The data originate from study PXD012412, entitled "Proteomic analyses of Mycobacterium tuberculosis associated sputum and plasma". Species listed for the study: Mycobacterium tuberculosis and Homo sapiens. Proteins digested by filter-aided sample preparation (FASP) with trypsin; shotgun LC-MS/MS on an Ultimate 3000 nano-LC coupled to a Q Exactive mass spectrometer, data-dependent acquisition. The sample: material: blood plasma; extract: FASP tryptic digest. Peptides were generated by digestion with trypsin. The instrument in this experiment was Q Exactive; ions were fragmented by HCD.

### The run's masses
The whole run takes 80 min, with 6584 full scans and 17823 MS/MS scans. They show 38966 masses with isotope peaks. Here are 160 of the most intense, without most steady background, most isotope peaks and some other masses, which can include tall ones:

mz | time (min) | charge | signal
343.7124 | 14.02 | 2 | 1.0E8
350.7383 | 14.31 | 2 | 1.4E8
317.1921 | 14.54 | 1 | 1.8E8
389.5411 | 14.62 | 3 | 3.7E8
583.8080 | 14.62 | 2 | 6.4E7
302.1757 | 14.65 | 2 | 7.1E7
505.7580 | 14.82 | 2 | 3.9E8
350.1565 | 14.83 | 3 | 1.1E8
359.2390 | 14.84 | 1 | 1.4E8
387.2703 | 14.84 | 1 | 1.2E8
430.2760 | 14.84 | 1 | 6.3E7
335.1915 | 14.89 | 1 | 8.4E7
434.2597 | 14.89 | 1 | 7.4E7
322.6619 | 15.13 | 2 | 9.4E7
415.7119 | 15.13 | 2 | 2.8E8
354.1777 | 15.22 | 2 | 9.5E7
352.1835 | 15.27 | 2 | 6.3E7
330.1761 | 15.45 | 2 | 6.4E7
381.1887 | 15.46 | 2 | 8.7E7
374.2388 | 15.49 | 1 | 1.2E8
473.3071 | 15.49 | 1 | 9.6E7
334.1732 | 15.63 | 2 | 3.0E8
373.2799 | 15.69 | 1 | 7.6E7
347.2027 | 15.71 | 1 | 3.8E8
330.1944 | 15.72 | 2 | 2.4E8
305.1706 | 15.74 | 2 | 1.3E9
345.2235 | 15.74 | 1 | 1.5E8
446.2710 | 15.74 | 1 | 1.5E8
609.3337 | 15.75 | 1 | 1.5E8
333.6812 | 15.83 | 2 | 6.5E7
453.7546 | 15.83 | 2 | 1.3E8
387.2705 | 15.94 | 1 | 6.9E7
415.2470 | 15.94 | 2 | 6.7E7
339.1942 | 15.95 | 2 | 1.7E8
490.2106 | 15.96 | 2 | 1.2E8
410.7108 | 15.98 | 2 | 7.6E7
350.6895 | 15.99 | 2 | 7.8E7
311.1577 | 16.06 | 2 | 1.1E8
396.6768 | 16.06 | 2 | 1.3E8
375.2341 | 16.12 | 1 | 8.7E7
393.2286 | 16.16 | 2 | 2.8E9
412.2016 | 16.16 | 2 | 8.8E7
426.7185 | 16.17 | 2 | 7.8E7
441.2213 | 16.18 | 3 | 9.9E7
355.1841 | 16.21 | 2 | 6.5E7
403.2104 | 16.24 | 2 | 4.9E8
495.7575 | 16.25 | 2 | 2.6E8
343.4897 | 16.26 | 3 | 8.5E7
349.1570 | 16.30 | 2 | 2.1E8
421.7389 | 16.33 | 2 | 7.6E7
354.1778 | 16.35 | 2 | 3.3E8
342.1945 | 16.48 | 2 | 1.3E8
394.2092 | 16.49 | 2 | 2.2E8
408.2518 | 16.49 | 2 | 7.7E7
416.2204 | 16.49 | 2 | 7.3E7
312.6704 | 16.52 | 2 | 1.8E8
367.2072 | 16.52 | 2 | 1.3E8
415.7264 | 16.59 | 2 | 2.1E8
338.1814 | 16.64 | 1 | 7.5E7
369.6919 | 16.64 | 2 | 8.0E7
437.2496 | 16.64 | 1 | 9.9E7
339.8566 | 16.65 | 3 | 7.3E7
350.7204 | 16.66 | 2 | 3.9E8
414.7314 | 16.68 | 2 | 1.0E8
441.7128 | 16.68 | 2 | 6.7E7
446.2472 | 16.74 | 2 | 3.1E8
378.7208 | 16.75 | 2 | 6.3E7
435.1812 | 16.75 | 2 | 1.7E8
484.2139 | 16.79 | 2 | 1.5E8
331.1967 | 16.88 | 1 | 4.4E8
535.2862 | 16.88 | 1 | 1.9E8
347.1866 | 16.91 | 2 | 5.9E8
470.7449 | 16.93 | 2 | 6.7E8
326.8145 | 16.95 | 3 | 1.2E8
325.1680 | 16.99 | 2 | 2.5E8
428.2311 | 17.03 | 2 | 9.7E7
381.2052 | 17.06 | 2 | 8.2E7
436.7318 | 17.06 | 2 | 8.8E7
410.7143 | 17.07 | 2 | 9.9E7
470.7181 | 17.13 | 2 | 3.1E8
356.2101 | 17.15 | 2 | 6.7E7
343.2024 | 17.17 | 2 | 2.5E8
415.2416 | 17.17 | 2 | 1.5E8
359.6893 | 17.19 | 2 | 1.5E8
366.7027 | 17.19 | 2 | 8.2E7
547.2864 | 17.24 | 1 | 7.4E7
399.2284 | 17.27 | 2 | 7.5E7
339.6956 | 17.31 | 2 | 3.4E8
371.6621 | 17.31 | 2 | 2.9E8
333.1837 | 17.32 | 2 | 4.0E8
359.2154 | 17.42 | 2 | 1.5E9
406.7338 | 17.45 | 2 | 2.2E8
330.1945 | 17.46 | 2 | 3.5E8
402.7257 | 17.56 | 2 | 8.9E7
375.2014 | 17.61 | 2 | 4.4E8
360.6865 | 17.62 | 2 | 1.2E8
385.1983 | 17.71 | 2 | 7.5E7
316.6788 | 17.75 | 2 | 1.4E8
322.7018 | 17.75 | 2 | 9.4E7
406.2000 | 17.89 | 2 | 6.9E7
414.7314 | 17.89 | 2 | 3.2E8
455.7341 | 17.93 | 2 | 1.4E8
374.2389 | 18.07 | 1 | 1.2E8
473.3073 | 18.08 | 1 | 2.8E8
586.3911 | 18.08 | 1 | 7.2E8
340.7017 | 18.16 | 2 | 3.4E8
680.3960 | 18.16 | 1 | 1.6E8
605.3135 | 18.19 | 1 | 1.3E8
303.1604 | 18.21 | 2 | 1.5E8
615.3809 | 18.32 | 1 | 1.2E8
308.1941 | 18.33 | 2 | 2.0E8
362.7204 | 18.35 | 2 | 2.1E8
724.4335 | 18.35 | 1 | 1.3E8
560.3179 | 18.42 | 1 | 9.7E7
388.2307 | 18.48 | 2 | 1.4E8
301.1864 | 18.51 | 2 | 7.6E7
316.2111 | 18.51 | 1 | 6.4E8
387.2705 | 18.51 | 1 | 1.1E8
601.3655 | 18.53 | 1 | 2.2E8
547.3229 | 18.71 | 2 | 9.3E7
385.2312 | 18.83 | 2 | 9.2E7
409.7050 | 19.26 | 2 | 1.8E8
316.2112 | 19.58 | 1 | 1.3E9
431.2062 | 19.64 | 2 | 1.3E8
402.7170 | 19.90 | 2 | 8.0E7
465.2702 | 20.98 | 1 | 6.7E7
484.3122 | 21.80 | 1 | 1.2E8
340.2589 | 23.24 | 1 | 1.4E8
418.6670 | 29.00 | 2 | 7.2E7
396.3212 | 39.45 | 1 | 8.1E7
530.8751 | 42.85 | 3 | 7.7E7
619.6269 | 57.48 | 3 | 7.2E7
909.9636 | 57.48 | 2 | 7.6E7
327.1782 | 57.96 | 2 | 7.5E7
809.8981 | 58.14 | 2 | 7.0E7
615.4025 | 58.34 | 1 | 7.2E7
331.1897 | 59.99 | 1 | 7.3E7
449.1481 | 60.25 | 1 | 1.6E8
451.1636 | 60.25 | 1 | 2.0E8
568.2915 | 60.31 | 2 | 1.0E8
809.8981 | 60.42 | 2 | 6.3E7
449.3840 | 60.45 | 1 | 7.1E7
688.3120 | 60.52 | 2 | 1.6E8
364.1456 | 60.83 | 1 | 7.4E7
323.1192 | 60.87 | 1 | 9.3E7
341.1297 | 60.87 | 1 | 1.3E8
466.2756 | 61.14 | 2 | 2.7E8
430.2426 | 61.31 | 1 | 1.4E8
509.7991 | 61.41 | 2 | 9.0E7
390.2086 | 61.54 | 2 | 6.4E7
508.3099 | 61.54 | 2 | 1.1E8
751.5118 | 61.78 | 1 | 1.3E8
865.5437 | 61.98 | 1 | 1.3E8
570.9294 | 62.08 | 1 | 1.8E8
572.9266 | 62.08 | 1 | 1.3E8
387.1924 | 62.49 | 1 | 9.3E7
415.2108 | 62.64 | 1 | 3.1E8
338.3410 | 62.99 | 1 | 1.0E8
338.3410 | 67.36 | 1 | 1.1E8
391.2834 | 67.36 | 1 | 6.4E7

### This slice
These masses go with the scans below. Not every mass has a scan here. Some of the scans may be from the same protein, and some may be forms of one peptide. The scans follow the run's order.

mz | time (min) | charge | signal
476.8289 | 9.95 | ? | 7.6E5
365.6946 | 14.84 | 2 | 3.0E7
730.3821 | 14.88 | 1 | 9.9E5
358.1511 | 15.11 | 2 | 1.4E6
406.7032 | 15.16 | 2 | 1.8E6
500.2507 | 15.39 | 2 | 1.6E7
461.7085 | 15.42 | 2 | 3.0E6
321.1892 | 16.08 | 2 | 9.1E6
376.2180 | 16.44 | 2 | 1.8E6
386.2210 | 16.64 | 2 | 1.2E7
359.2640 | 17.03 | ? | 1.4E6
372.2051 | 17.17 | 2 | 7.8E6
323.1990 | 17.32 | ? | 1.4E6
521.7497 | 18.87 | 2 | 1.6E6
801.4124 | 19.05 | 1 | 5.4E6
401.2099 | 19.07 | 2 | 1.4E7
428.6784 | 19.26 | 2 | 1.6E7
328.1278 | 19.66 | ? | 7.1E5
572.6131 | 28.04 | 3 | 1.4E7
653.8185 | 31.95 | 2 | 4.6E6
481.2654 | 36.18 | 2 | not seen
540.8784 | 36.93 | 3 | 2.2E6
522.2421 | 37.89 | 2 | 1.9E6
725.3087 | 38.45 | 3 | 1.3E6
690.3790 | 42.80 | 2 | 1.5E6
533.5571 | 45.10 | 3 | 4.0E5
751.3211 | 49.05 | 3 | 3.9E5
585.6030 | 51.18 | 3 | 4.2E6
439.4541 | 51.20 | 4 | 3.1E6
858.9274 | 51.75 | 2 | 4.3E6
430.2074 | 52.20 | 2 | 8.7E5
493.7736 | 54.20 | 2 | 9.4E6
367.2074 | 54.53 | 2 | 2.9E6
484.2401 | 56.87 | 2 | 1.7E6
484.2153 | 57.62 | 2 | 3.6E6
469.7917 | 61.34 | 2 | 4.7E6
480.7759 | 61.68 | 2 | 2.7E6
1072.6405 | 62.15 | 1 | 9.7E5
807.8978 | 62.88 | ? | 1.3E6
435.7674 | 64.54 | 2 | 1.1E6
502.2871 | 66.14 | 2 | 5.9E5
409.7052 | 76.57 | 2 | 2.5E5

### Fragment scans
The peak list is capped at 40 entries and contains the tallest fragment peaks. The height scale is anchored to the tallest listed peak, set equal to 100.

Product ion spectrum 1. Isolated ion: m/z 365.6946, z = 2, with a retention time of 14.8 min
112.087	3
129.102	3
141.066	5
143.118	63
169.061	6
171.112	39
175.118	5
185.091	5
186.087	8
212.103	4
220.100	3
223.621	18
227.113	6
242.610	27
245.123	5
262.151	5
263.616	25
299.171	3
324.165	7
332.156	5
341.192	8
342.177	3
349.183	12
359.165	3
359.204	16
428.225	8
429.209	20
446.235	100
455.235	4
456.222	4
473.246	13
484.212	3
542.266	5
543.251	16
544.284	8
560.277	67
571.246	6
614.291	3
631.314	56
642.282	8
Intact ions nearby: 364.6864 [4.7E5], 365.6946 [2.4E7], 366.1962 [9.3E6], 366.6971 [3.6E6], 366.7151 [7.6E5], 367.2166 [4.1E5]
Peaks accounted for: 112.09 imm(R-NH3) | 143.12 a_2 | 171.11 b_2 | 185.09 internal PS | 186.09 internal AN | 212.10 internal NP | 223.62 y_4²⁺ | 245.12 y_2-NH3 | 262.15 y_2 | 332.16 y_3-NH3 | 341.19 internal PSR | 349.18 y_3 | 428.23 y_4-H2O | 429.21 y_4-NH3 | 446.24 y_4 | 455.24 internal NPSR | 542.27 y_5-H2O | 543.25 y_5-NH3 | 560.28 y_5 | 614.29 y_6-NH3 | 631.31 y_6
Rank 1: VANPSRS
Assignment confidence: very strong

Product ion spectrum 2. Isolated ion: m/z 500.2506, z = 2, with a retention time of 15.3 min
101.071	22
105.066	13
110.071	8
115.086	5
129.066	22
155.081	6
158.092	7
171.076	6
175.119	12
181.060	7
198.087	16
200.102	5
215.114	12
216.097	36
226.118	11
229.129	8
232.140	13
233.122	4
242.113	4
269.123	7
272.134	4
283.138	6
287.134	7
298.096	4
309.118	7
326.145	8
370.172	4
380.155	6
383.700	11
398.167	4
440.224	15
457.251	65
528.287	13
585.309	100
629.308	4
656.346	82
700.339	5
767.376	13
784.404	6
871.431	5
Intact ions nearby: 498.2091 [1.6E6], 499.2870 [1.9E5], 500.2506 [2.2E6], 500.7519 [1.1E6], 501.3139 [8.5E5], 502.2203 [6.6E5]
Peaks accounted for: 101.07 a_2 | 129.07 b_2 | 158.09 y_1-NH3 | 175.12 y_1 | 198.09 b_3-H2O | 200.10 internal QA | 215.11 y_2-NH3 | 216.10 b_3 | 226.12 internal PQ | 232.14 y_2 | 269.12 internal ASQ-H2O | 283.14 internal PQG | 287.13 internal ASQ | 326.15 b_4-H2O | 398.17 b_5-NH3 | 440.22 y_4-NH3 | 457.25 y_4 | 528.29 y_5 | 585.31 y_6 | 656.35 y_7 | 767.38 y_8-NH3 | 784.40 y_8 | 871.43 y_9
Rank 1: GASQAGAPQGR
Assignment confidence: very strong

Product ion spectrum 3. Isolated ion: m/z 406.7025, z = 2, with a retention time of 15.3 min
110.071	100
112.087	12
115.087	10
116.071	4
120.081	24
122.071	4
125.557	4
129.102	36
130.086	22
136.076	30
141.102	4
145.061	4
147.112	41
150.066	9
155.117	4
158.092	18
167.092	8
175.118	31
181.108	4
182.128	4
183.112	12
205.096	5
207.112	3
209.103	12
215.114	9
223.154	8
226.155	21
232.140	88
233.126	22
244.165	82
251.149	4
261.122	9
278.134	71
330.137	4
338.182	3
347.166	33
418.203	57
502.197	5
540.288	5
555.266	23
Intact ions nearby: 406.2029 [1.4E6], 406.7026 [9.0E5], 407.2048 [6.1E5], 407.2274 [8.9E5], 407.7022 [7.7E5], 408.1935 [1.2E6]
Peaks accounted for: 110.07 imm(H) | 112.09 imm(R-NH3) | 145.06 b_2 | 158.09 y_1-NH3 | 175.12 y_1 | 181.11 internal HA-CO | 209.10 internal HA | 215.11 y_2-NH3 | 223.15 internal LH-CO | 232.14 y_2 | 251.15 internal LH | 278.13 y_5²⁺ | 330.14 y_3-NH3 | 338.18 internal SLH | 347.17 y_3 | 418.20 y_4 | 555.27 y_5
Rank 1: GSLHAN[Deamidated]GR
Assignment confidence: very strong

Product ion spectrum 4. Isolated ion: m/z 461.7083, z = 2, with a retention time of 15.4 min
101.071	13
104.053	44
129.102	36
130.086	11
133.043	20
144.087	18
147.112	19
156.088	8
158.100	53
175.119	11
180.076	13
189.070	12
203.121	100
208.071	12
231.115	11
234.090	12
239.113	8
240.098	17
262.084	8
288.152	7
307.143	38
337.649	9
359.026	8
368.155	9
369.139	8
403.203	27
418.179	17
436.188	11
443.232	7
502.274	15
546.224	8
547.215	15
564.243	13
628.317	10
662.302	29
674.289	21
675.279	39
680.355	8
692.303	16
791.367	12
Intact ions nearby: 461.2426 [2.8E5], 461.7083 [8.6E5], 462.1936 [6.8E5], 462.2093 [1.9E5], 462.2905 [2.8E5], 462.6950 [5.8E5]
Peaks accounted for: 101.07 imm(Q) | 104.05 imm(M) | 129.10 y_1-H2O | 130.09 y_1-NH3 | 133.04 imm(C(cam)) | 147.11 y_1 | 203.12 a_2 | 231.12 b_2 | 307.14 y_2 | 337.65 y_5-H2O²⁺ | 418.18 y_3-H2O | 436.19 y_3 | 547.22 y_4-NH3 | 564.24 y_4 | 674.29 y_5-H2O | 675.28 y_5-NH3 | 692.30 y_5 | 791.37 y_6
Rank 1: MVQQEC[Carbamidomethyl]K
Assignment confidence: very strong

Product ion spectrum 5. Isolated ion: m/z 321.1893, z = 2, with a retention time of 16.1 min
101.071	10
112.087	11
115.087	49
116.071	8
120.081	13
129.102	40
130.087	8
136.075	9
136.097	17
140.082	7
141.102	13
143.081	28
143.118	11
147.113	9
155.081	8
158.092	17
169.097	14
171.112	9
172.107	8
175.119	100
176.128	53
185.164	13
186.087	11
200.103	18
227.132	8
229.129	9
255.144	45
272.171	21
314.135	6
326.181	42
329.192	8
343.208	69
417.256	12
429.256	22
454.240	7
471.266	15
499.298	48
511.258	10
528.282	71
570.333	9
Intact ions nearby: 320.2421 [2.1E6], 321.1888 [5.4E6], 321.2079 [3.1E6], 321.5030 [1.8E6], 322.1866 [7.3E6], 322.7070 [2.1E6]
Peaks accounted for: 112.09 imm(R-NH3) | 115.09 a_2 | 141.10 internal PA-CO | 143.08 b_2 | 158.09 y_1-NH3 | 169.10 internal PA | 172.11 a_3 | 175.12 y_1 | 200.10 b_3 | 229.13 y_2-NH3 | 326.18 y_3-NH3 | 343.21 y_3 | 499.30 y_5 | 570.33 y_6
Rank 1: AAGVPAR
Assignment confidence: very strong

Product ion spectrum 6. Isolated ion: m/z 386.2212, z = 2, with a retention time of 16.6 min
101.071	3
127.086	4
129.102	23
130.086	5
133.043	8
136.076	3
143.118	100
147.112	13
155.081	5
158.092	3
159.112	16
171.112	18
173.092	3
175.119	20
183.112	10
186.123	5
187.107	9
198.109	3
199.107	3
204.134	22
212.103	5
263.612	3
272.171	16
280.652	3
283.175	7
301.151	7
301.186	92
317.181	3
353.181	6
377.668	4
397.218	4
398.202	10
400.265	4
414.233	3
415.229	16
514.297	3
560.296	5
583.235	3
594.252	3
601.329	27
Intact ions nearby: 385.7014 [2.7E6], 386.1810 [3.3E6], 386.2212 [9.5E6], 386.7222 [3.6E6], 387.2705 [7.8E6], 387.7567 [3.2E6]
Peaks accounted for: 127.09 internal PG-CO | 129.10 y_1-H2O | 130.09 y_1-NH3 | 143.12 a_2 | 147.11 y_1 | 155.08 internal PG | 171.11 b_2 | 186.12 y_2-H2O | 187.11 y_2-NH3 | 204.13 y_2 | 212.10 internal NP | 283.18 y_3-H2O | 301.15 internal SVN | 301.19 y_3 | 397.22 y_4-H2O | 398.20 y_4-NH3 | 415.23 y_4 | 514.30 y_5 | 601.33 y_6
Rank 1: AVSVNPGK
Assignment confidence: very strong

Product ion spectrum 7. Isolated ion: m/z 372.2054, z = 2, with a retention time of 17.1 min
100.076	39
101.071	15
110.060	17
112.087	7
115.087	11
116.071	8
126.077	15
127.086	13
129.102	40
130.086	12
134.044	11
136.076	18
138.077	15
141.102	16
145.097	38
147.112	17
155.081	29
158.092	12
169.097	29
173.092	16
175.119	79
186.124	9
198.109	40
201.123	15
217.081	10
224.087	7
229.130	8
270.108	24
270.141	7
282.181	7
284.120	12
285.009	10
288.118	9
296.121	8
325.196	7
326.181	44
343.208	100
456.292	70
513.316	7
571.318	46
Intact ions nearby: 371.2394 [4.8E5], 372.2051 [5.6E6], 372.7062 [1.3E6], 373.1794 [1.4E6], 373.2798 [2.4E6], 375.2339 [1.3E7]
Peaks accounted for: 112.09 imm(R-NH3) | 141.10 internal PA-CO | 145.10 a_2 | 155.08 b_2-H2O | 158.09 y_1-NH3 | 169.10 internal PA | 173.09 b_2 | 175.12 y_1 | 217.08 internal TD | 229.13 y_2-NH3 | 270.11 b_3-H2O | 282.18 internal LPA | 288.12 b_3 | 325.20 y_3-H2O | 326.18 y_3-NH3 | 343.21 y_3 | 456.29 y_4 | 571.32 y_5
Rank 1: ATDLPAR
Assignment confidence: strong

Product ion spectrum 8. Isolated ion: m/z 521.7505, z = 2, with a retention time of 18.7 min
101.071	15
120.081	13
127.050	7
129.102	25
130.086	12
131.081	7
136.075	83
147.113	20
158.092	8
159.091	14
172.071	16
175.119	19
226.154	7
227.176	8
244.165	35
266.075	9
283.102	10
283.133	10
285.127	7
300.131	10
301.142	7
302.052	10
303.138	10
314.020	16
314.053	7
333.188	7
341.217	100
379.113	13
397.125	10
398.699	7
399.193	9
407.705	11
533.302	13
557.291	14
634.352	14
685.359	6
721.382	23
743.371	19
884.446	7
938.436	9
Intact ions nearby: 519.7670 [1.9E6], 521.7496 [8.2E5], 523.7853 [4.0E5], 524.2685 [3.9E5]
Peaks accounted for: 101.07 imm(Q) | 129.10 y_1-H2O | 130.09 y_1-NH3 | 147.11 y_1 | 159.09 imm(W) | 172.07 b_2 | 226.15 y_2-H2O | 244.17 y_2 | 283.10 b_3-NH3 | 300.13 b_3 | 341.22 y_3 | 557.29 y_5 | 743.37 y_6
Rank 1: NGQWSEPPK
Assignment confidence: very strong
Further peaks fit a co-eluting peptide: GTYSTTVTGR (2+, m/z 521.76): 175.12 y_1 | 333.19 y_3 | 533.30 y_5 | 634.35 y_6 | 721.38 y_7 | 884.45 y_8

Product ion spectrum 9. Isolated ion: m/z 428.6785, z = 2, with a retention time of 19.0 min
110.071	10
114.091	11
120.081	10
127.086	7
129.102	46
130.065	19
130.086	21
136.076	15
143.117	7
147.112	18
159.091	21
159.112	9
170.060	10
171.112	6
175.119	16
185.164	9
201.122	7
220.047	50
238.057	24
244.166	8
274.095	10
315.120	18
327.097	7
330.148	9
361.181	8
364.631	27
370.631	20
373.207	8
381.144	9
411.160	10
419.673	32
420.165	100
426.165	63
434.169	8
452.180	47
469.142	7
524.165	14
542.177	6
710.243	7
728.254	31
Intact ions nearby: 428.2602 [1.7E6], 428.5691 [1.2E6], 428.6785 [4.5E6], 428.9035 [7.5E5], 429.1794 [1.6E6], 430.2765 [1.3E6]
Peaks accounted for: nothing assigned
Rank 1: unidentified

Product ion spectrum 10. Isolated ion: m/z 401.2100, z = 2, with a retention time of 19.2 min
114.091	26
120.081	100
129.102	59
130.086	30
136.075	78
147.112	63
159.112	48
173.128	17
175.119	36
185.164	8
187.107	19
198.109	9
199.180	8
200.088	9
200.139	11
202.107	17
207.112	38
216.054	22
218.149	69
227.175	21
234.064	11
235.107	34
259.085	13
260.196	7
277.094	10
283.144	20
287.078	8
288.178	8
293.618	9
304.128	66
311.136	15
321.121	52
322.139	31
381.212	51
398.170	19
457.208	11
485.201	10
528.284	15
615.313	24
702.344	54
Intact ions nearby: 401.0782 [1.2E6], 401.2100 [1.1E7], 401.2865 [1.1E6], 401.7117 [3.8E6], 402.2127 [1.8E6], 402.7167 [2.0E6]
Peaks accounted for: 120.08 imm(F) | 129.10 y_1-H2O | 130.09 y_1-NH3 | 136.08 imm(Y) | 147.11 y_1 | 159.11 a_2 | 187.11 b_2 | 200.14 y_2-H2O | 207.11 internal SF-CO | 218.15 y_2 | 235.11 internal SF | 283.14 internal FY-CO | 304.13 internal SSF-H2O | 311.14 internal FY | 322.14 internal SSF | 381.21 y_3 | 398.17 internal SFY | 485.20 internal SSFY | 528.28 y_4 | 615.31 y_5 | 702.34 y_6
Rank 1: VSSFYAK
Assignment confidence: very strong

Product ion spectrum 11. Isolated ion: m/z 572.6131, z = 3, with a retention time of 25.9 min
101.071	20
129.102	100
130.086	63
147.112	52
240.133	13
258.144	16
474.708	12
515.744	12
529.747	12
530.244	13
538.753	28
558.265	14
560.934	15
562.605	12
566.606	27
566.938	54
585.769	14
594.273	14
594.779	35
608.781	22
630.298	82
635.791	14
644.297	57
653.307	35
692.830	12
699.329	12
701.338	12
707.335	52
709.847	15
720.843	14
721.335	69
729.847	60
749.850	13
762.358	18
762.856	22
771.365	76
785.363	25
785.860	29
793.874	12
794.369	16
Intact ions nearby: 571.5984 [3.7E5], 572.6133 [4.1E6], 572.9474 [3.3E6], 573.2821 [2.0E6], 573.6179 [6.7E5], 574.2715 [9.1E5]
Peaks accounted for: nothing assigned
Rank 1: none found

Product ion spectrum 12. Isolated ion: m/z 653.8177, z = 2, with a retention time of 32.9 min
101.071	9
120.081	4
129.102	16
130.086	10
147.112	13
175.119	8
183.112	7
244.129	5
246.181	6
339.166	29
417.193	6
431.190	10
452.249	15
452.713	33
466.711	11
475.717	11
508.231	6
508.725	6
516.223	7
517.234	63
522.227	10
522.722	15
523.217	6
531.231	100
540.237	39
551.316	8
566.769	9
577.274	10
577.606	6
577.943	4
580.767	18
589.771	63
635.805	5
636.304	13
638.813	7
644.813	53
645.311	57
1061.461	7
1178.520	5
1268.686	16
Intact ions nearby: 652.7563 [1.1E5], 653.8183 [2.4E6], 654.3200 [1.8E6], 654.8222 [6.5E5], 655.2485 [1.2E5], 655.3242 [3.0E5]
Peaks accounted for: nothing assigned
Rank 1: no peptide assigned

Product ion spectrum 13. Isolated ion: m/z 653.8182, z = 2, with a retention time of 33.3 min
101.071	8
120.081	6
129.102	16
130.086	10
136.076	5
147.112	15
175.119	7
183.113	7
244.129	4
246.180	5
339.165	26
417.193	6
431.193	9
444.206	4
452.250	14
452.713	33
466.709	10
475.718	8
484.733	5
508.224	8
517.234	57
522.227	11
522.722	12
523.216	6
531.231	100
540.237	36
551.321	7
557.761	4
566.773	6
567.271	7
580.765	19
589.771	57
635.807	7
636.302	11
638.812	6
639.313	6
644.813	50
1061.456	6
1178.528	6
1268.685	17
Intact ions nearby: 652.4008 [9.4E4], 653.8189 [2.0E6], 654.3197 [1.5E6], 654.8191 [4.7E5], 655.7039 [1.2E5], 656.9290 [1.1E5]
Peaks accounted for: nothing assigned
Rank 1: unknown

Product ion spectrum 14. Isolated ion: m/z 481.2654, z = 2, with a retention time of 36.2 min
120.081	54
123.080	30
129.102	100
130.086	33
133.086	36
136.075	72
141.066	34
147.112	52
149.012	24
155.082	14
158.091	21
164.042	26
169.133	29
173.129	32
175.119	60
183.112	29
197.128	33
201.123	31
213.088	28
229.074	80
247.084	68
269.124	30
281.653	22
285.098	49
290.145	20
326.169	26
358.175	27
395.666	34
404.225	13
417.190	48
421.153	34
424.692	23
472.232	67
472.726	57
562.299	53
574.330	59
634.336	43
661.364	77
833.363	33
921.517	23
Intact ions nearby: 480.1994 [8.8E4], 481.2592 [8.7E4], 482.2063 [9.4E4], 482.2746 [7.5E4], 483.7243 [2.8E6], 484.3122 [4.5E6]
Peaks accounted for: nothing assigned
Rank 1: unidentified

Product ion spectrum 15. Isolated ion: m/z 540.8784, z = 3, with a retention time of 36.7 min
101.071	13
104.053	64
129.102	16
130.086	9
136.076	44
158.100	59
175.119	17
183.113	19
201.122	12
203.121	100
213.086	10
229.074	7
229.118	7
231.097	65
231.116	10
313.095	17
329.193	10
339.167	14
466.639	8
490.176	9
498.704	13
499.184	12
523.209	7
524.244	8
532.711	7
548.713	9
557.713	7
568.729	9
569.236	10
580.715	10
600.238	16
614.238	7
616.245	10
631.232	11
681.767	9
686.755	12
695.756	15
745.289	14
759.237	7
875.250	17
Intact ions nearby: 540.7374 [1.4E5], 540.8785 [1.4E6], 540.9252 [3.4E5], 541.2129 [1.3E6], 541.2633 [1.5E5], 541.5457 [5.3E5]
Peaks accounted for: 104.05 imm(M) | 136.08 imm(Y) | 201.12 internal VE-CO | 203.12 a_2 | 213.09 y_2-H2O | 229.12 internal VE | 231.10 y_2 | 231.12 b_2 | 875.25 y_7
Rank 1: MVETALTPDAC[Carbamidomethyl]YPD with a calcium ion in place of two protons (+37.947 Da); the site is not settled
Assignment confidence: weak

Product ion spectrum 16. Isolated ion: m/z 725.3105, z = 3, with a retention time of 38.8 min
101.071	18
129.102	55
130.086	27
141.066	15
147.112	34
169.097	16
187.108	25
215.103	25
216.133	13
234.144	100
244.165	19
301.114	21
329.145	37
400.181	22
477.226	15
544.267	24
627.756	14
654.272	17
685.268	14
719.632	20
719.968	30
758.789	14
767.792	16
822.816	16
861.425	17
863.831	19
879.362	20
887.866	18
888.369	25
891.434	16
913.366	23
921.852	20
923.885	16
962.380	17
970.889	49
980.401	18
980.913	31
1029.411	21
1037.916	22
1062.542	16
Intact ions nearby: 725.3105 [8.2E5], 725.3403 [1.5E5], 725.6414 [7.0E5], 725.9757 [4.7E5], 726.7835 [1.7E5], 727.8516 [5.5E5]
Peaks accounted for: 101.07 imm(Q) | 129.10 y_1-H2O | 130.09 y_1-NH3 | 147.11 y_1 | 187.11 a_2 | 215.10 b_2 | 216.13 y_2-H2O | 234.14 y_2 | 301.11 internal DNA | 329.15 b_3 | 400.18 b_4 | 477.23 y_4 | 719.63 prec-NH3³⁺ | 719.97 prec-NH3³⁺ isotope | 758.79 y_14-NH3²⁺ | 822.82 y_15-NH3²⁺ | 879.36 y_16-NH3²⁺ | 887.87 y_16²⁺ | 888.37 y_16²⁺ isotope | 980.40 y_18²⁺ | 1029.41 y_19-NH3²⁺ | 1037.92 y_19²⁺
Rank 1: VDNALQSGNSQESVTEQDSK + a potassium ion in place of a proton (+37.956 Da) (site open)
Assignment confidence: weak

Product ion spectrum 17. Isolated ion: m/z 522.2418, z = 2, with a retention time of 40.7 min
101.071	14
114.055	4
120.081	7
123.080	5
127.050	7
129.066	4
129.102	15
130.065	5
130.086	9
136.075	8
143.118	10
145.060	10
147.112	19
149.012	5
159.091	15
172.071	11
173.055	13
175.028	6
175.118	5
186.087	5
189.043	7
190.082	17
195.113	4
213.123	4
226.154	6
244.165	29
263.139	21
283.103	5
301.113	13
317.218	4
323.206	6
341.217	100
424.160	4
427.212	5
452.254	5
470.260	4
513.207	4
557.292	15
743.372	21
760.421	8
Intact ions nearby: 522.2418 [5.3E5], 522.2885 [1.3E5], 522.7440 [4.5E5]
Against scan 8, the neutral mass is about 0.98 Da heavier. The peaks in common include that scan's y_1, y_2, y_3, y_5 and y_6. Moved by the same mass: that scan's b_2 to 173.06, b_3 to 301.11.
Peaks accounted for: 101.07 imm(Q) | 129.10 y_1-H2O | 130.09 y_1-NH3 | 145.06 a_2 | 147.11 y_1 | 159.09 imm(W) | 173.06 b_2 | 186.09 internal GQ | 195.11 internal PP | 226.15 y_2-H2O | 244.17 y_2 | 283.10 b_3-H2O | 301.11 b_3 | 323.21 y_3-H2O | 341.22 y_3 | 427.21 y_7-H2O²⁺ | 452.25 y_4-H2O | 470.26 y_4 | 557.29 y_5 | 743.37 y_6
Rank 1: N[Deamidated]GQWSEPPK
Assignment confidence: very strong

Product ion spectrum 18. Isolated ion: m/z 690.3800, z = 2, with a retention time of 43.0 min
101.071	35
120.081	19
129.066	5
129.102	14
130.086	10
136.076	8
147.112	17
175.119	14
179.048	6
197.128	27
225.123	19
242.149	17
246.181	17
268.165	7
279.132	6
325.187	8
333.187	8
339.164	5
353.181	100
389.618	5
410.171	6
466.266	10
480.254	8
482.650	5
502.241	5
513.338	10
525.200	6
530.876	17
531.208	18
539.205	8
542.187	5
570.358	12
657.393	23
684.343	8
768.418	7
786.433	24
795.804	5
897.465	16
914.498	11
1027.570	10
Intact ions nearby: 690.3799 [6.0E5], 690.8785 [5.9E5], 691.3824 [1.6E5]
Peaks accounted for: 101.07 a_1 | 175.12 y_1 | 197.13 internal VP | 225.12 b_2-NH3 | 242.15 b_2 | 325.19 a_3 | 353.18 b_3 | 466.27 b_4 | 897.47 y_8-NH3 | 914.50 y_8 | 1027.57 y_9
Rank 1: QLQ[Ammonia-loss]LSEVPVLDR
Assignment confidence: very weak

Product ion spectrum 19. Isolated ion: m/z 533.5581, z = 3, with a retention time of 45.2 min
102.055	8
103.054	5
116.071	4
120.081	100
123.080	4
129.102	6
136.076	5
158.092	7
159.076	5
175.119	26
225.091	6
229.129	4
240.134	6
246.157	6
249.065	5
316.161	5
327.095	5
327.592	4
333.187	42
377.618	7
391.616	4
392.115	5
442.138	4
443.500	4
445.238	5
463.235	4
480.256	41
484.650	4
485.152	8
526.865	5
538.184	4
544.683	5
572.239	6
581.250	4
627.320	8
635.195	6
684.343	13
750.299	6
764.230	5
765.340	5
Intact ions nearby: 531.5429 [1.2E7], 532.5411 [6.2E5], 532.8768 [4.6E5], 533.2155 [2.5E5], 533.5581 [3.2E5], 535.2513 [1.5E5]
Peaks accounted for: 102.06 imm(E) | 129.10 y_1-H2O | 750.30 y_12²⁺
Rank 1: VAQLEAQC[Carbamidomethyl]QEPC[Carbamidomethyl]K + a calcium ion in place of two protons (+37.947 Da) (site open)
Assignment confidence: weak
Also possible: TGGC[Carbamidomethyl]TGTPNSC[Carbamidomethyl]ATSAR isolated at M+1 (very weak)

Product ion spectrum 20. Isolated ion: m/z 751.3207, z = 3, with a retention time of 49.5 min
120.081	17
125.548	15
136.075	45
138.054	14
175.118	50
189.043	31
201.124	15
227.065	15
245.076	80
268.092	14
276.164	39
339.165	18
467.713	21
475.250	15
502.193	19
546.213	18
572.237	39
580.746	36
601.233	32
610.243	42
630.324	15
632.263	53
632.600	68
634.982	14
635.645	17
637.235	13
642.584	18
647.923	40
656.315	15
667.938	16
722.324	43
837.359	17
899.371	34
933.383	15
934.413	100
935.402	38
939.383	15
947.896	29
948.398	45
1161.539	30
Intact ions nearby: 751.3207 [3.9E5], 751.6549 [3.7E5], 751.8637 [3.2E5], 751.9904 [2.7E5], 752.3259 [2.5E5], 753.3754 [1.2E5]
Peaks accounted for: 175.12 y_1 | 227.07 b_2-H2O | 245.08 b_2 | 276.16 y_2 | 467.71 y_8²⁺ | 722.32 y_6 | 837.36 y_7 | 899.37 y_16²⁺ | 934.41 y_8 | 939.38 y_17-NH3²⁺ | 947.90 y_17²⁺ | 948.40 y_17²⁺ isotope | 1161.54 y_10
Rank 1: EDIPPADLSDQVPDTESETR with a calcium ion in place of two protons (+37.947 Da) (unlocalised)
Assignment confidence: weak

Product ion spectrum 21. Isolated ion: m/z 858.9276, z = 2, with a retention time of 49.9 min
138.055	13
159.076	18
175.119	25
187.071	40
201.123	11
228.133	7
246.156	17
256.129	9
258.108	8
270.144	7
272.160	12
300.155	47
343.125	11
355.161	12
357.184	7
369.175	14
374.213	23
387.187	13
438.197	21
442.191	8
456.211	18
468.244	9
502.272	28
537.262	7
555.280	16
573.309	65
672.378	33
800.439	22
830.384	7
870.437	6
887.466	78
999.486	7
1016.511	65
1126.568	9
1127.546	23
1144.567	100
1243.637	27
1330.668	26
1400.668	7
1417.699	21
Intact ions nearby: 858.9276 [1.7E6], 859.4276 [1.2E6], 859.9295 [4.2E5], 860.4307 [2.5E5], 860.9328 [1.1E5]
Peaks accounted for: 159.08 a_2 | 175.12 y_1 | 187.07 b_2 | 201.12 internal LS | 228.13 internal VQ | 246.16 y_2 | 258.11 internal QE | 272.16 a_3 | 300.16 b_3 | 357.18 y_3-NH3 | 369.18 b_4-H2O | 374.21 y_3 | 387.19 b_4 | 456.21 b_5-H2O | 502.27 y_4 | 555.28 b_6-H2O | 573.31 y_5 | 672.38 y_6 | 800.44 y_7 | 830.38 b_8 | 870.44 y_8-NH3 | 887.47 y_8 | 999.49 y_9-NH3 | 1016.51 y_9 | 1127.55 y_10-NH3 | 1243.64 y_11 | 1330.67 y_12 | 1400.67 y_13-NH3 | 1417.70 y_13
Rank 1: DALSSVQESQVAQQAR
Assignment confidence: very strong

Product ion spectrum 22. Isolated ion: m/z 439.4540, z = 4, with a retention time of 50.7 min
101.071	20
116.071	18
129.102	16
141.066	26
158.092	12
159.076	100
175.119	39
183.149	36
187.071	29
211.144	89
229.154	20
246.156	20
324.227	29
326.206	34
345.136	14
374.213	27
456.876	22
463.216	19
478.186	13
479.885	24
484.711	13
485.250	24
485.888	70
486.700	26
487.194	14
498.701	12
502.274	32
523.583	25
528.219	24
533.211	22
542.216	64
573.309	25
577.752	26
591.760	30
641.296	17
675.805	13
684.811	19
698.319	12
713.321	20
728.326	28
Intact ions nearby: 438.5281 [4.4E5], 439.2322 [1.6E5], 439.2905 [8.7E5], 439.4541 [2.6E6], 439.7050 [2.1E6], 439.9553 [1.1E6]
Compared with scan 21, this peptide measures about 37.95 Da heavier. The peaks in common include that scan's b_2, y_1, y_2, y_3, y_4 and y_5.
Peaks accounted for: 101.07 imm(Q) | 158.09 y_1-NH3 | 159.08 a_2 | 175.12 y_1 | 187.07 b_2 | 246.16 y_2 | 374.21 y_3 | 485.25 y_4-NH3 | 502.27 y_4 | 573.31 y_5 | 591.76 y_10²⁺ | 641.30 y_11²⁺ | 675.81 y_12-H2O²⁺ | 684.81 y_12²⁺ | 728.33 y_13²⁺
Rank 1: DALSSVQESQVAQQAR + a calcium ion in place of two protons (+37.947 Da) (site open)
Assignment confidence: strong

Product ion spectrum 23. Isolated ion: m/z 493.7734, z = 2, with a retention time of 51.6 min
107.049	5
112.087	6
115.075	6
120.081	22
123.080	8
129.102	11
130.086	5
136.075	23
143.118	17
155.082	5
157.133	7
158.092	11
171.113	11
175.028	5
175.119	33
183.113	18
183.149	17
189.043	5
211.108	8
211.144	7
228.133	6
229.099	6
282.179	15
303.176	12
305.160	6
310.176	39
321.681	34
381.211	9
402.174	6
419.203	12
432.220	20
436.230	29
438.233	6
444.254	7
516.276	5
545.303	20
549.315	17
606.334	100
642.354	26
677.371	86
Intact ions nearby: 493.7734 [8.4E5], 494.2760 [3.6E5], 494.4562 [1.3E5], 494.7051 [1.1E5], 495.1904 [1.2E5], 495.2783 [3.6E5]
Peaks accounted for: 112.09 imm(R-NH3) | 120.08 imm(F) | 143.12 internal VA-CO | 158.09 y_1-NH3 | 171.11 internal VA | 175.12 y_1 | 183.11 a_2 | 211.11 b_2 | 228.13 internal LN | 282.18 a_3 | 305.16 y_2-NH3 | 310.18 b_3 | 381.21 b_4 | 419.20 y_3-NH3 | 432.22 internal GLNF | 436.23 y_3 | 438.23 b_5 | 549.32 y_4 | 606.33 y_5 | 677.37 y_6
Rank 1: [Gln->pyro-Glu]-QVVAGLNFR
Assignment confidence: very strong

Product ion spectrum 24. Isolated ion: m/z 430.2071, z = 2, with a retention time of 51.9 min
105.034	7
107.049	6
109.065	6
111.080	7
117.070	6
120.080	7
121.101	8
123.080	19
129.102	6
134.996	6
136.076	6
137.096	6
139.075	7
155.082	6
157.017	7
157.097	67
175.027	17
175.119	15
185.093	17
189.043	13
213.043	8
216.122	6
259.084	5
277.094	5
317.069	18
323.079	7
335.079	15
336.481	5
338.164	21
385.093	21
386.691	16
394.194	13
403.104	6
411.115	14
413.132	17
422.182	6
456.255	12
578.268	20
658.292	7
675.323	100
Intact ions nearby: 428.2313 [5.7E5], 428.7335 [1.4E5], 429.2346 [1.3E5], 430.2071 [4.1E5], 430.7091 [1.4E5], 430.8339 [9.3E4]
Peaks accounted for: 155.08 internal PG | 157.10 a_2 | 175.12 y_1 | 185.09 b_2 | 338.16 y_6²⁺ | 386.69 y_7²⁺ | 422.18 y_3 | 578.27 y_5 | 658.29 y_6-NH3 | 675.32 y_6
Rank 1: SPPGVC[Carbamidomethyl]SR
Assignment confidence: very strong

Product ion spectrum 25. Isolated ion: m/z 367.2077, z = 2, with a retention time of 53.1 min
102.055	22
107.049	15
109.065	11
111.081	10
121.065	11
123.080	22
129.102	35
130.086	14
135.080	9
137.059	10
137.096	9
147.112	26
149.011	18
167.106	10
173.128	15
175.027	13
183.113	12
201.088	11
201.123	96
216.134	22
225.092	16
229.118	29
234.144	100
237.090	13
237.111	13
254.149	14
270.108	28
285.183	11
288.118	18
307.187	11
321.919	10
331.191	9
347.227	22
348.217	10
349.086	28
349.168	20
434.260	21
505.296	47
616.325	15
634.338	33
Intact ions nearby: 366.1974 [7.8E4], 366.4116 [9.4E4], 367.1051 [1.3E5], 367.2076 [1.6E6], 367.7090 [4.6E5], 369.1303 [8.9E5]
Peaks accounted for: 102.06 imm(E) | 129.10 y_1-H2O | 130.09 y_1-NH3 | 147.11 y_1 | 201.09 internal EA | 201.12 a_2 | 216.13 y_2-H2O | 229.12 b_2 | 234.14 y_2 | 270.11 internal EAS-H2O | 288.12 internal EAS | 347.23 y_3 | 434.26 y_4 | 505.30 y_5 | 616.33 y_6-H2O | 634.34 y_6
Rank 1: VEASISK
Assignment confidence: very strong

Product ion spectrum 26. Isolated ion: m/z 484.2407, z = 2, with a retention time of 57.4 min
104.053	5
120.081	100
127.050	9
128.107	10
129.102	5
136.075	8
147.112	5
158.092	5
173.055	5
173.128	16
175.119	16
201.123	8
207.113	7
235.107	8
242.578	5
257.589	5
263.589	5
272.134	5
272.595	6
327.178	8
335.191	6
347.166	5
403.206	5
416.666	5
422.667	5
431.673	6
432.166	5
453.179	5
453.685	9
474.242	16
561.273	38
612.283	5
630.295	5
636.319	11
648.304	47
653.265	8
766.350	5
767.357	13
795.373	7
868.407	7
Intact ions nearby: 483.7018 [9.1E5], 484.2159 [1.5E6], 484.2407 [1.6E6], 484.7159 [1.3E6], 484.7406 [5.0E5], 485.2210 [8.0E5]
Peaks accounted for: 104.05 imm(M) | 129.10 y_1-H2O | 147.11 y_1 | 173.13 a_2 | 201.12 b_2 | 335.19 y_3 | 636.32 y_6 | 767.36 y_7 | 868.41 y_8
Rank 1: VTMSVDTSK
Assignment confidence: very strong
Further peaks fit a co-eluting peptide: GDFSSANNR (2+, m/z 484.21): 173.06 b_2 | 175.12 y_1 | 403.21 y_3 | 474.24 y_4 | 561.27 y_5 | 648.30 y_6 | 795.37 y_7

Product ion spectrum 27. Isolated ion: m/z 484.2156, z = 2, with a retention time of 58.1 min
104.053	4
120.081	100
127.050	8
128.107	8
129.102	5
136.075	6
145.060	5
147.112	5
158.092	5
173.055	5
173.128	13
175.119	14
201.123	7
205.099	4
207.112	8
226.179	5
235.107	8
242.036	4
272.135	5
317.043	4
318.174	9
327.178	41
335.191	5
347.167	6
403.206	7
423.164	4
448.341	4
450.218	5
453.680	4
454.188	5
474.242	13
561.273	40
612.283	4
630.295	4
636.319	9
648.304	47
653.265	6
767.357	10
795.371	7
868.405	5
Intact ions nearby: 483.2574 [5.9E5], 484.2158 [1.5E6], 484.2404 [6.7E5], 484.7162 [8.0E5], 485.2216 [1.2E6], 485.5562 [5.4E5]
Peaks accounted for: 120.08 imm(F) | 145.06 a_2 | 158.09 y_1-NH3 | 173.06 b_2 | 175.12 y_1 | 207.11 internal FS-CO | 235.11 internal FS | 272.14 y_2-NH3 | 403.21 y_3 | 474.24 y_4 | 561.27 y_5 | 630.30 y_6-H2O | 648.30 y_6 | 795.37 y_7
Rank 1: GDFSSANNR
Assignment confidence: very strong

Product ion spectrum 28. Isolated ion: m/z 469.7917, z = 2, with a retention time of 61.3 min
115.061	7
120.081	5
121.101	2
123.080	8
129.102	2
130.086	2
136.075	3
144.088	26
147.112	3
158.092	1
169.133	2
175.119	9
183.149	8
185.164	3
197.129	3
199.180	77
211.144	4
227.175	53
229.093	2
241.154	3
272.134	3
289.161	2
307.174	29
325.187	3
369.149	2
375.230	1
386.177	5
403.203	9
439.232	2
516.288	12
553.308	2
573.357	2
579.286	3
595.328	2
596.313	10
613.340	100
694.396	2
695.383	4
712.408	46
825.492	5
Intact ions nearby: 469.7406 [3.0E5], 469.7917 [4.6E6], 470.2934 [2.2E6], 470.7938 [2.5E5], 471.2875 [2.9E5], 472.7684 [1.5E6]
Peaks accounted for: 158.09 y_1-NH3 | 169.13 internal VP-CO | 175.12 y_1 | 183.15 internal PL-CO | 197.13 internal VP | 199.18 a_2 | 211.14 internal PL | 227.18 b_2 | 229.09 internal NN | 272.13 y_2-NH3 | 289.16 y_2 | 307.17 y_5²⁺ | 325.19 internal PLN | 386.18 y_3-NH3 | 403.20 y_3 | 439.23 internal PLNN | 516.29 y_4 | 596.31 y_5-NH3 | 613.34 y_5 | 695.38 y_6-NH3 | 712.41 y_6 | 825.49 y_7
Rank 1: IIVPLNNR
Assignment confidence: very strong

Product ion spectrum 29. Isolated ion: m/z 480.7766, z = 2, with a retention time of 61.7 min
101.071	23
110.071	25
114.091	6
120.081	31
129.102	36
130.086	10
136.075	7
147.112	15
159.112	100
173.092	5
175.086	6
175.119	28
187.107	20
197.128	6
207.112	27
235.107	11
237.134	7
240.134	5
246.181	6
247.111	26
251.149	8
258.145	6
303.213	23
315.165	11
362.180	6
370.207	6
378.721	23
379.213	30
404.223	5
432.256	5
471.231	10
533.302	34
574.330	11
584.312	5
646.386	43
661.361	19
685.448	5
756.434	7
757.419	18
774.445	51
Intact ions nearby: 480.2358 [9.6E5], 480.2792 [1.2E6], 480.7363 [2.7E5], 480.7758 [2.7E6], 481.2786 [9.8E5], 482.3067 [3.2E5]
Peaks accounted for: 101.07 imm(Q) | 159.11 a_2 | 175.12 y_1 | 187.11 b_2 | 240.13 internal EK-H2O | 258.15 internal EK | 303.21 y_2 | 315.17 b_3 | 378.72 y_6-H2O²⁺ | 379.21 y_6-NH3²⁺ | 432.26 y_3 | 533.30 y_4 | 646.39 y_5 | 756.43 y_6-H2O | 757.42 y_6-NH3 | 774.45 y_6
Rank 1: SVQLTEKR
Assignment confidence: very strong

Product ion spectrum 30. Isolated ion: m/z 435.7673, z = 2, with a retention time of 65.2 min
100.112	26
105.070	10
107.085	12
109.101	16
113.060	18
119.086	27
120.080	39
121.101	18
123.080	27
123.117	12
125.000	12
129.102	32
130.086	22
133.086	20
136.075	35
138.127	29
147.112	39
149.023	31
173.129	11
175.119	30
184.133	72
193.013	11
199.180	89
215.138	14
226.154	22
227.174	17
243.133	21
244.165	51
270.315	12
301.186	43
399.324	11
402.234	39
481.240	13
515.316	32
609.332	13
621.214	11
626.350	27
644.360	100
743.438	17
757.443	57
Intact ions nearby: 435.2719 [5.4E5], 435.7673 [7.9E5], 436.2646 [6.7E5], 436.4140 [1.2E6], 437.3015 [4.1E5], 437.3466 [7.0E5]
Peaks accounted for: 129.10 y_1-H2O | 130.09 y_1-NH3 | 147.11 y_1 | 199.18 a_2 | 215.14 internal LT | 226.15 y_2-H2O | 227.17 b_2 | 243.13 internal LE | 244.17 y_2 | 301.19 y_3 | 402.23 y_4 | 515.32 y_5 | 626.35 y_6-H2O | 644.36 y_6 | 757.44 y_7
Rank 1: LLELTGPK
Assignment confidence: very strong

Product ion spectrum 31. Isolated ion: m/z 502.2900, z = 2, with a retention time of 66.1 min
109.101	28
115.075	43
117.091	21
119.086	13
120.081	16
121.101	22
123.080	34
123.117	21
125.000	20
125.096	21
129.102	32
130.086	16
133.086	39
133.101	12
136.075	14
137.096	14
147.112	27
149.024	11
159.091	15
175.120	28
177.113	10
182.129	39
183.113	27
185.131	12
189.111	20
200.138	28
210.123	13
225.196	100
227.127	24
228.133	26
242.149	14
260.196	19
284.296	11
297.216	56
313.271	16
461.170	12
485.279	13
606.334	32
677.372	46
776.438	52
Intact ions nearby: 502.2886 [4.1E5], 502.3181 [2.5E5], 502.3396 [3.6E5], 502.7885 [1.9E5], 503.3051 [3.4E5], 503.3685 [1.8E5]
Against scan 23, the neutral mass is about 17.03 Da heavier. The peaks in common include that scan's y_1, y_5 and y_6.
Peaks accounted for: 120.08 imm(F) | 175.12 y_1 | 200.14 a_2 | 210.12 b_2-H2O | 228.13 b_2 | 242.15 internal AGL | 606.33 y_5 | 677.37 y_6 | 776.44 y_7
Rank 1: QVVAGLNFR
Assignment confidence: strong

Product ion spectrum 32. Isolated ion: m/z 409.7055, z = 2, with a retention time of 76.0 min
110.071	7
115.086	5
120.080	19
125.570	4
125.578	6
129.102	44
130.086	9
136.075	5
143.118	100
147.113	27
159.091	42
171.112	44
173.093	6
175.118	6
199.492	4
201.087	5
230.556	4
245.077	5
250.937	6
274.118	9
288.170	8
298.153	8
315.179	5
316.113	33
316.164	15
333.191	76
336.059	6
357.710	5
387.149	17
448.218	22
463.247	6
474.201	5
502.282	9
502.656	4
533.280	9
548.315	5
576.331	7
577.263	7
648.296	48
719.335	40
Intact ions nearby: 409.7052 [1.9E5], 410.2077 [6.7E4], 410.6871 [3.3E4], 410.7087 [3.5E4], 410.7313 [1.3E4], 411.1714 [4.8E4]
Peaks accounted for: 129.10 y_1-H2O | 130.09 y_1-NH3 | 143.12 a_2 | 147.11 y_1 | 159.09 imm(W) | 171.11 b_2 | 173.09 internal AE-CO | 201.09 internal AE | 245.08 internal ED | 315.18 y_2-H2O | 316.11 internal AED | 316.16 y_2-NH3 | 333.19 y_2 | 387.15 internal AAED | 448.22 y_3 | 577.26 y_4 | 648.30 y_5 | 719.34 y_6
Rank 1: VAAEDWK
Assignment confidence: very strong

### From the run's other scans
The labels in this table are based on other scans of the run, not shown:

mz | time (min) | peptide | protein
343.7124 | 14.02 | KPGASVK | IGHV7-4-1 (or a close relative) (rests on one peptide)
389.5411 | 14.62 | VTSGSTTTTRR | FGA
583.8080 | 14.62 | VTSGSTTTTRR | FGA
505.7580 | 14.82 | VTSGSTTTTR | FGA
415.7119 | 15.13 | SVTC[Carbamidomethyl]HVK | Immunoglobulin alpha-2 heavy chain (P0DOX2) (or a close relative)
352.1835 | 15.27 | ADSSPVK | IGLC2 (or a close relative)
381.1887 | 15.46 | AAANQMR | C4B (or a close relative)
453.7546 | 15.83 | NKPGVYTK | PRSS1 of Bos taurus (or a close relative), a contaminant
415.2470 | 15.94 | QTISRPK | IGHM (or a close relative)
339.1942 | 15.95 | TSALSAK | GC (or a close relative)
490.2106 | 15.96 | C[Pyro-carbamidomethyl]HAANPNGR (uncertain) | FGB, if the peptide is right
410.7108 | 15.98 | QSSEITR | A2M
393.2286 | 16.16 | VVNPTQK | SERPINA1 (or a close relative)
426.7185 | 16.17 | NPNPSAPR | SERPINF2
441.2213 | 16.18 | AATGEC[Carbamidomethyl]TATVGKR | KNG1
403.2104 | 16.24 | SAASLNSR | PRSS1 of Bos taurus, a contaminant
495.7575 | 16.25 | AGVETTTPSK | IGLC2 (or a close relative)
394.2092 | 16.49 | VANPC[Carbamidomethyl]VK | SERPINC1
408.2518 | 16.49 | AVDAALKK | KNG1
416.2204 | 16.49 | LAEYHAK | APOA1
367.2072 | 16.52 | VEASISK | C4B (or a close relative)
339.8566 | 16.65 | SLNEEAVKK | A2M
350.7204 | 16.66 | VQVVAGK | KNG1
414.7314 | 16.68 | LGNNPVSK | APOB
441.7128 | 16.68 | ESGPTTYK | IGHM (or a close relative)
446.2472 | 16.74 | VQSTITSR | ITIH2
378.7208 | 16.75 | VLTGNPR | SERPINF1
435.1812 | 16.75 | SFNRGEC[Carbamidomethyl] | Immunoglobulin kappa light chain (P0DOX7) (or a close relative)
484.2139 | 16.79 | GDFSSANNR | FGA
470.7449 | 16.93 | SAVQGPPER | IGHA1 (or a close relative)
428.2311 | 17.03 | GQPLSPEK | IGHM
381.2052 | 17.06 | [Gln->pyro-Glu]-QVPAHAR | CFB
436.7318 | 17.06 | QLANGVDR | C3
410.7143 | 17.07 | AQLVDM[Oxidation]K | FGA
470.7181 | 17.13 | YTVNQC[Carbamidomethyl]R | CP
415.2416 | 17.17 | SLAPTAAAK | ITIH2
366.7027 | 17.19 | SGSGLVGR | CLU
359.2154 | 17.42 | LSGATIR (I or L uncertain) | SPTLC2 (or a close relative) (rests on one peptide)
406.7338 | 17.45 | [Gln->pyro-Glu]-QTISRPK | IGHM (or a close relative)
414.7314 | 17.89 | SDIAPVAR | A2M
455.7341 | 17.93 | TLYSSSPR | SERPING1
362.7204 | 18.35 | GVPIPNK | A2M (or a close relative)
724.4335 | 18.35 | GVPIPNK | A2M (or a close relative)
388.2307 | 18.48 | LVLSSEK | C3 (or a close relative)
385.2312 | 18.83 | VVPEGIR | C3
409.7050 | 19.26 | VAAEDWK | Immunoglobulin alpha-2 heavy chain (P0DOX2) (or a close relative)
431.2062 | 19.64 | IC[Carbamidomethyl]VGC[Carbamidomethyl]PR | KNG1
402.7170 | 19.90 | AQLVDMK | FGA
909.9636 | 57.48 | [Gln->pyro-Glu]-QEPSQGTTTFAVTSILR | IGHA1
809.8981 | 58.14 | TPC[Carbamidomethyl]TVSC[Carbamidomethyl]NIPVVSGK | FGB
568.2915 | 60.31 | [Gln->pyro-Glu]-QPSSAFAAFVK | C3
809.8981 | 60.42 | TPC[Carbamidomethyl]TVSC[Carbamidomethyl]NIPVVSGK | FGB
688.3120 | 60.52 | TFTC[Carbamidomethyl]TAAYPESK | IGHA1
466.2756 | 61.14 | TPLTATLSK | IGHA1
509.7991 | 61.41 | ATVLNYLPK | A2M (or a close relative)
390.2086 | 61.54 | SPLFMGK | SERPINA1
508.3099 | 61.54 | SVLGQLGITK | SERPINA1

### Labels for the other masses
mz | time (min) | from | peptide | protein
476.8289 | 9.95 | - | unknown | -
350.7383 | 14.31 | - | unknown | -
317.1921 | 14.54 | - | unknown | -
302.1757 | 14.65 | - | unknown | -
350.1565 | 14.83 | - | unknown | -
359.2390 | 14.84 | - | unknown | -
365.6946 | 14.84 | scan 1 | VANPSRS | SERPIND1
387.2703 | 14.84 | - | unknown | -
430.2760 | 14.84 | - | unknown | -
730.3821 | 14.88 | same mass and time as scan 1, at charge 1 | VANPSRS | SERPIND1
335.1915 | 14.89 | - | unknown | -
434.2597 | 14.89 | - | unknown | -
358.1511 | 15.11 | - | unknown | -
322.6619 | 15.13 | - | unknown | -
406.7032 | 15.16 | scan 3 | GSLHAN[Deamidated]GR | CP
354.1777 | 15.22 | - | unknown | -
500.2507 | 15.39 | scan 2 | GASQAGAPQGR | GSN
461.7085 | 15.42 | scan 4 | MVQQEC[Carbamidomethyl]K | AFM
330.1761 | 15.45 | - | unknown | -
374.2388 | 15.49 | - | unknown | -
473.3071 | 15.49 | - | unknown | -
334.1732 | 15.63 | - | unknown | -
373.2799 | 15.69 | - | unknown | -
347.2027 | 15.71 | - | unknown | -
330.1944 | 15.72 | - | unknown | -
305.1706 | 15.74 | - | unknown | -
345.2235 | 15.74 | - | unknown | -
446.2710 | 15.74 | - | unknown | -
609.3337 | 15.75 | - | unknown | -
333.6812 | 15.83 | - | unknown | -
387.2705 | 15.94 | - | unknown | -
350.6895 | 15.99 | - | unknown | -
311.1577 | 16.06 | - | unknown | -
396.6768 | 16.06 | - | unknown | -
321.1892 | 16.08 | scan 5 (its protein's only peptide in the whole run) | AAGVPAR | Transglutaminase domain-containing protein (A0A045HW96) (rests on one peptide)
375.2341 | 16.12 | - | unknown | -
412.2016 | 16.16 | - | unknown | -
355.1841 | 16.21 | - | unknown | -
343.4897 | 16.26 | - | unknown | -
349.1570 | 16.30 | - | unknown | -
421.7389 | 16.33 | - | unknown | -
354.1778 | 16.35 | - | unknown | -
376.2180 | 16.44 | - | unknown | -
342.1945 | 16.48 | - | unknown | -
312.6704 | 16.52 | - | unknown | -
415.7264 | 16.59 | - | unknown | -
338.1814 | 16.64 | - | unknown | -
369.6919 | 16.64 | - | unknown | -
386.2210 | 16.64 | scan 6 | AVSVNPGK | Immunoglobulin epsilon heavy chain (P0DOX4)
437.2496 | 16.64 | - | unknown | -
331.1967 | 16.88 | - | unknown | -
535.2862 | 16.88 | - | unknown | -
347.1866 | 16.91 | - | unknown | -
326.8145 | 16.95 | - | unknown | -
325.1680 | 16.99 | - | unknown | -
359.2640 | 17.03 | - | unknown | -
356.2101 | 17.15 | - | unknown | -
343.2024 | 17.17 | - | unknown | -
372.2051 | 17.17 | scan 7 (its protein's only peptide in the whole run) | ATDLPAR | RIMS1 (rests on one peptide)
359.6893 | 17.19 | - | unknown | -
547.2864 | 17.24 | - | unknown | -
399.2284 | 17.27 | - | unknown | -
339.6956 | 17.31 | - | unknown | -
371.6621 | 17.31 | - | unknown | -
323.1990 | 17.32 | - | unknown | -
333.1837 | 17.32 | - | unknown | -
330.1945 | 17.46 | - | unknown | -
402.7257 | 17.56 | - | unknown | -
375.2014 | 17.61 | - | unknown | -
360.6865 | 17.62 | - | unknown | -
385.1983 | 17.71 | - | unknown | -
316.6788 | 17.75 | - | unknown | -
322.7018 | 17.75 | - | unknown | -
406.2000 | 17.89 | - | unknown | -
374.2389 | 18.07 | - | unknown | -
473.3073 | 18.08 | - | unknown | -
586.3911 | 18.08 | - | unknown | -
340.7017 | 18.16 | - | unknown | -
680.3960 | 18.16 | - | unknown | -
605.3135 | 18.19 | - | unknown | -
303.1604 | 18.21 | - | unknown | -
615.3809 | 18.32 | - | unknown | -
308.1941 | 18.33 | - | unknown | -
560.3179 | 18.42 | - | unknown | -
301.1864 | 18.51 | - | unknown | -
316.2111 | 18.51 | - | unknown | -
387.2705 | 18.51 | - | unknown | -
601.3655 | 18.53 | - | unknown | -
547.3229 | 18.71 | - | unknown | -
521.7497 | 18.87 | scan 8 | NGQWSEPPK | CFH (or a close relative)
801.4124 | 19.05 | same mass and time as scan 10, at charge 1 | VSSFYAK | APOB
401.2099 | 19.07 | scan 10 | VSSFYAK | APOB
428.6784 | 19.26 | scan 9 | unknown | -
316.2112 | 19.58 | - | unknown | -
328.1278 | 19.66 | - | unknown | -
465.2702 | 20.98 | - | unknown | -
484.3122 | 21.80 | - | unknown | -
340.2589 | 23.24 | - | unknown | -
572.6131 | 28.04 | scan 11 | unknown | -
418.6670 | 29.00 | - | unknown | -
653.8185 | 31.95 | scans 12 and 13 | unknown | -
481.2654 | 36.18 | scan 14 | unknown | -
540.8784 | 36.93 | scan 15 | MVETALTPDAC[Carbamidomethyl]YPD with a calcium ion in place of two protons (+37.947 Da); the site is not settled (only a guess) | JCHAIN, if the peptide is right
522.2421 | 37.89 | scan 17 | N[Deamidated]GQWSEPPK | CFH (or a close relative)
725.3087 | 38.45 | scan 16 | VDNALQSGNSQESVTEQDSK plus a potassium ion in place of a proton (+37.956 Da), site not determined (only a guess) | Immunoglobulin kappa light chain (P0DOX7) (or a close relative), if the peptide is right
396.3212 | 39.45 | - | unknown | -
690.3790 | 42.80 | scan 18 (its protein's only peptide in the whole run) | QLQ[Ammonia-loss]LSEVPVLDR (only a guess) | LEFTY2, if the peptide is right (rests on one peptide)
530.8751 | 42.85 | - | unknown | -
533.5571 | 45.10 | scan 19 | VAQLEAQC[Carbamidomethyl]QEPC[Carbamidomethyl]K with a calcium ion in place of two protons (+37.947 Da); the site is not settled (only a guess) | FGG, if the peptide is right
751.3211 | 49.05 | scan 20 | EDIPPADLSDQVPDTESETR, carrying a calcium ion in place of two protons (+37.947 Da) at an undetermined site (only a guess) | C3, if the peptide is right
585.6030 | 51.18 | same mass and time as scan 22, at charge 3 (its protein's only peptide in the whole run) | DALSSVQESQVAQQAR and a calcium ion in place of two protons (+37.947 Da), position not fixed by the fragments | APOC3 (rests on one peptide)
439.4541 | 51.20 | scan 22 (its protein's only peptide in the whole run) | DALSSVQESQVAQQAR and a calcium ion in place of two protons (+37.947 Da), position not fixed by the fragments | APOC3 (rests on one peptide)
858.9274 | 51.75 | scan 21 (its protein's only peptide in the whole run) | DALSSVQESQVAQQAR | APOC3 (rests on one peptide)
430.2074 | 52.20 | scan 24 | SPPGVC[Carbamidomethyl]SR | SERPINF2
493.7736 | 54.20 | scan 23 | [Gln->pyro-Glu]-QVVAGLNFR | KNG1
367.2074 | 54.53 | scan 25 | VEASISK | C4B (or a close relative)
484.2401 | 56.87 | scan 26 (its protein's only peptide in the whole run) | VTMSVDTSK | IGHV4-28 (rests on one peptide)
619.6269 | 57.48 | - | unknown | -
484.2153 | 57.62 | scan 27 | GDFSSANNR | FGA
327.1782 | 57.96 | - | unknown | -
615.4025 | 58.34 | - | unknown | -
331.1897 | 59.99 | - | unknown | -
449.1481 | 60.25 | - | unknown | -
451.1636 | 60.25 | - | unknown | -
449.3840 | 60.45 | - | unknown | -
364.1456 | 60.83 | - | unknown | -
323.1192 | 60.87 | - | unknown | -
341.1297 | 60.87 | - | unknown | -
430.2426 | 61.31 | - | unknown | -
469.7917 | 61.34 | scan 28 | IIVPLNNR | JCHAIN
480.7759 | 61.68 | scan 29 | SVQLTEKR | C3
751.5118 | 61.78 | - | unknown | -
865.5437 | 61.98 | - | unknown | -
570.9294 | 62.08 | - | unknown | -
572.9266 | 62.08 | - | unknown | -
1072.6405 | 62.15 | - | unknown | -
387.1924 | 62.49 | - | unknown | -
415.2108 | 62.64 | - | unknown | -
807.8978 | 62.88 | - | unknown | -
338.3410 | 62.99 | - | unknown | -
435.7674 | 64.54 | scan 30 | LLELTGPK | A1BG
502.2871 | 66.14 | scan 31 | QVVAGLNFR | KNG1
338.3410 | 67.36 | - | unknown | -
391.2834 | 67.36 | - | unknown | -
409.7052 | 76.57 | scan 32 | VAAEDWK | Immunoglobulin alpha-2 heavy chain (P0DOX2) (or a close relative)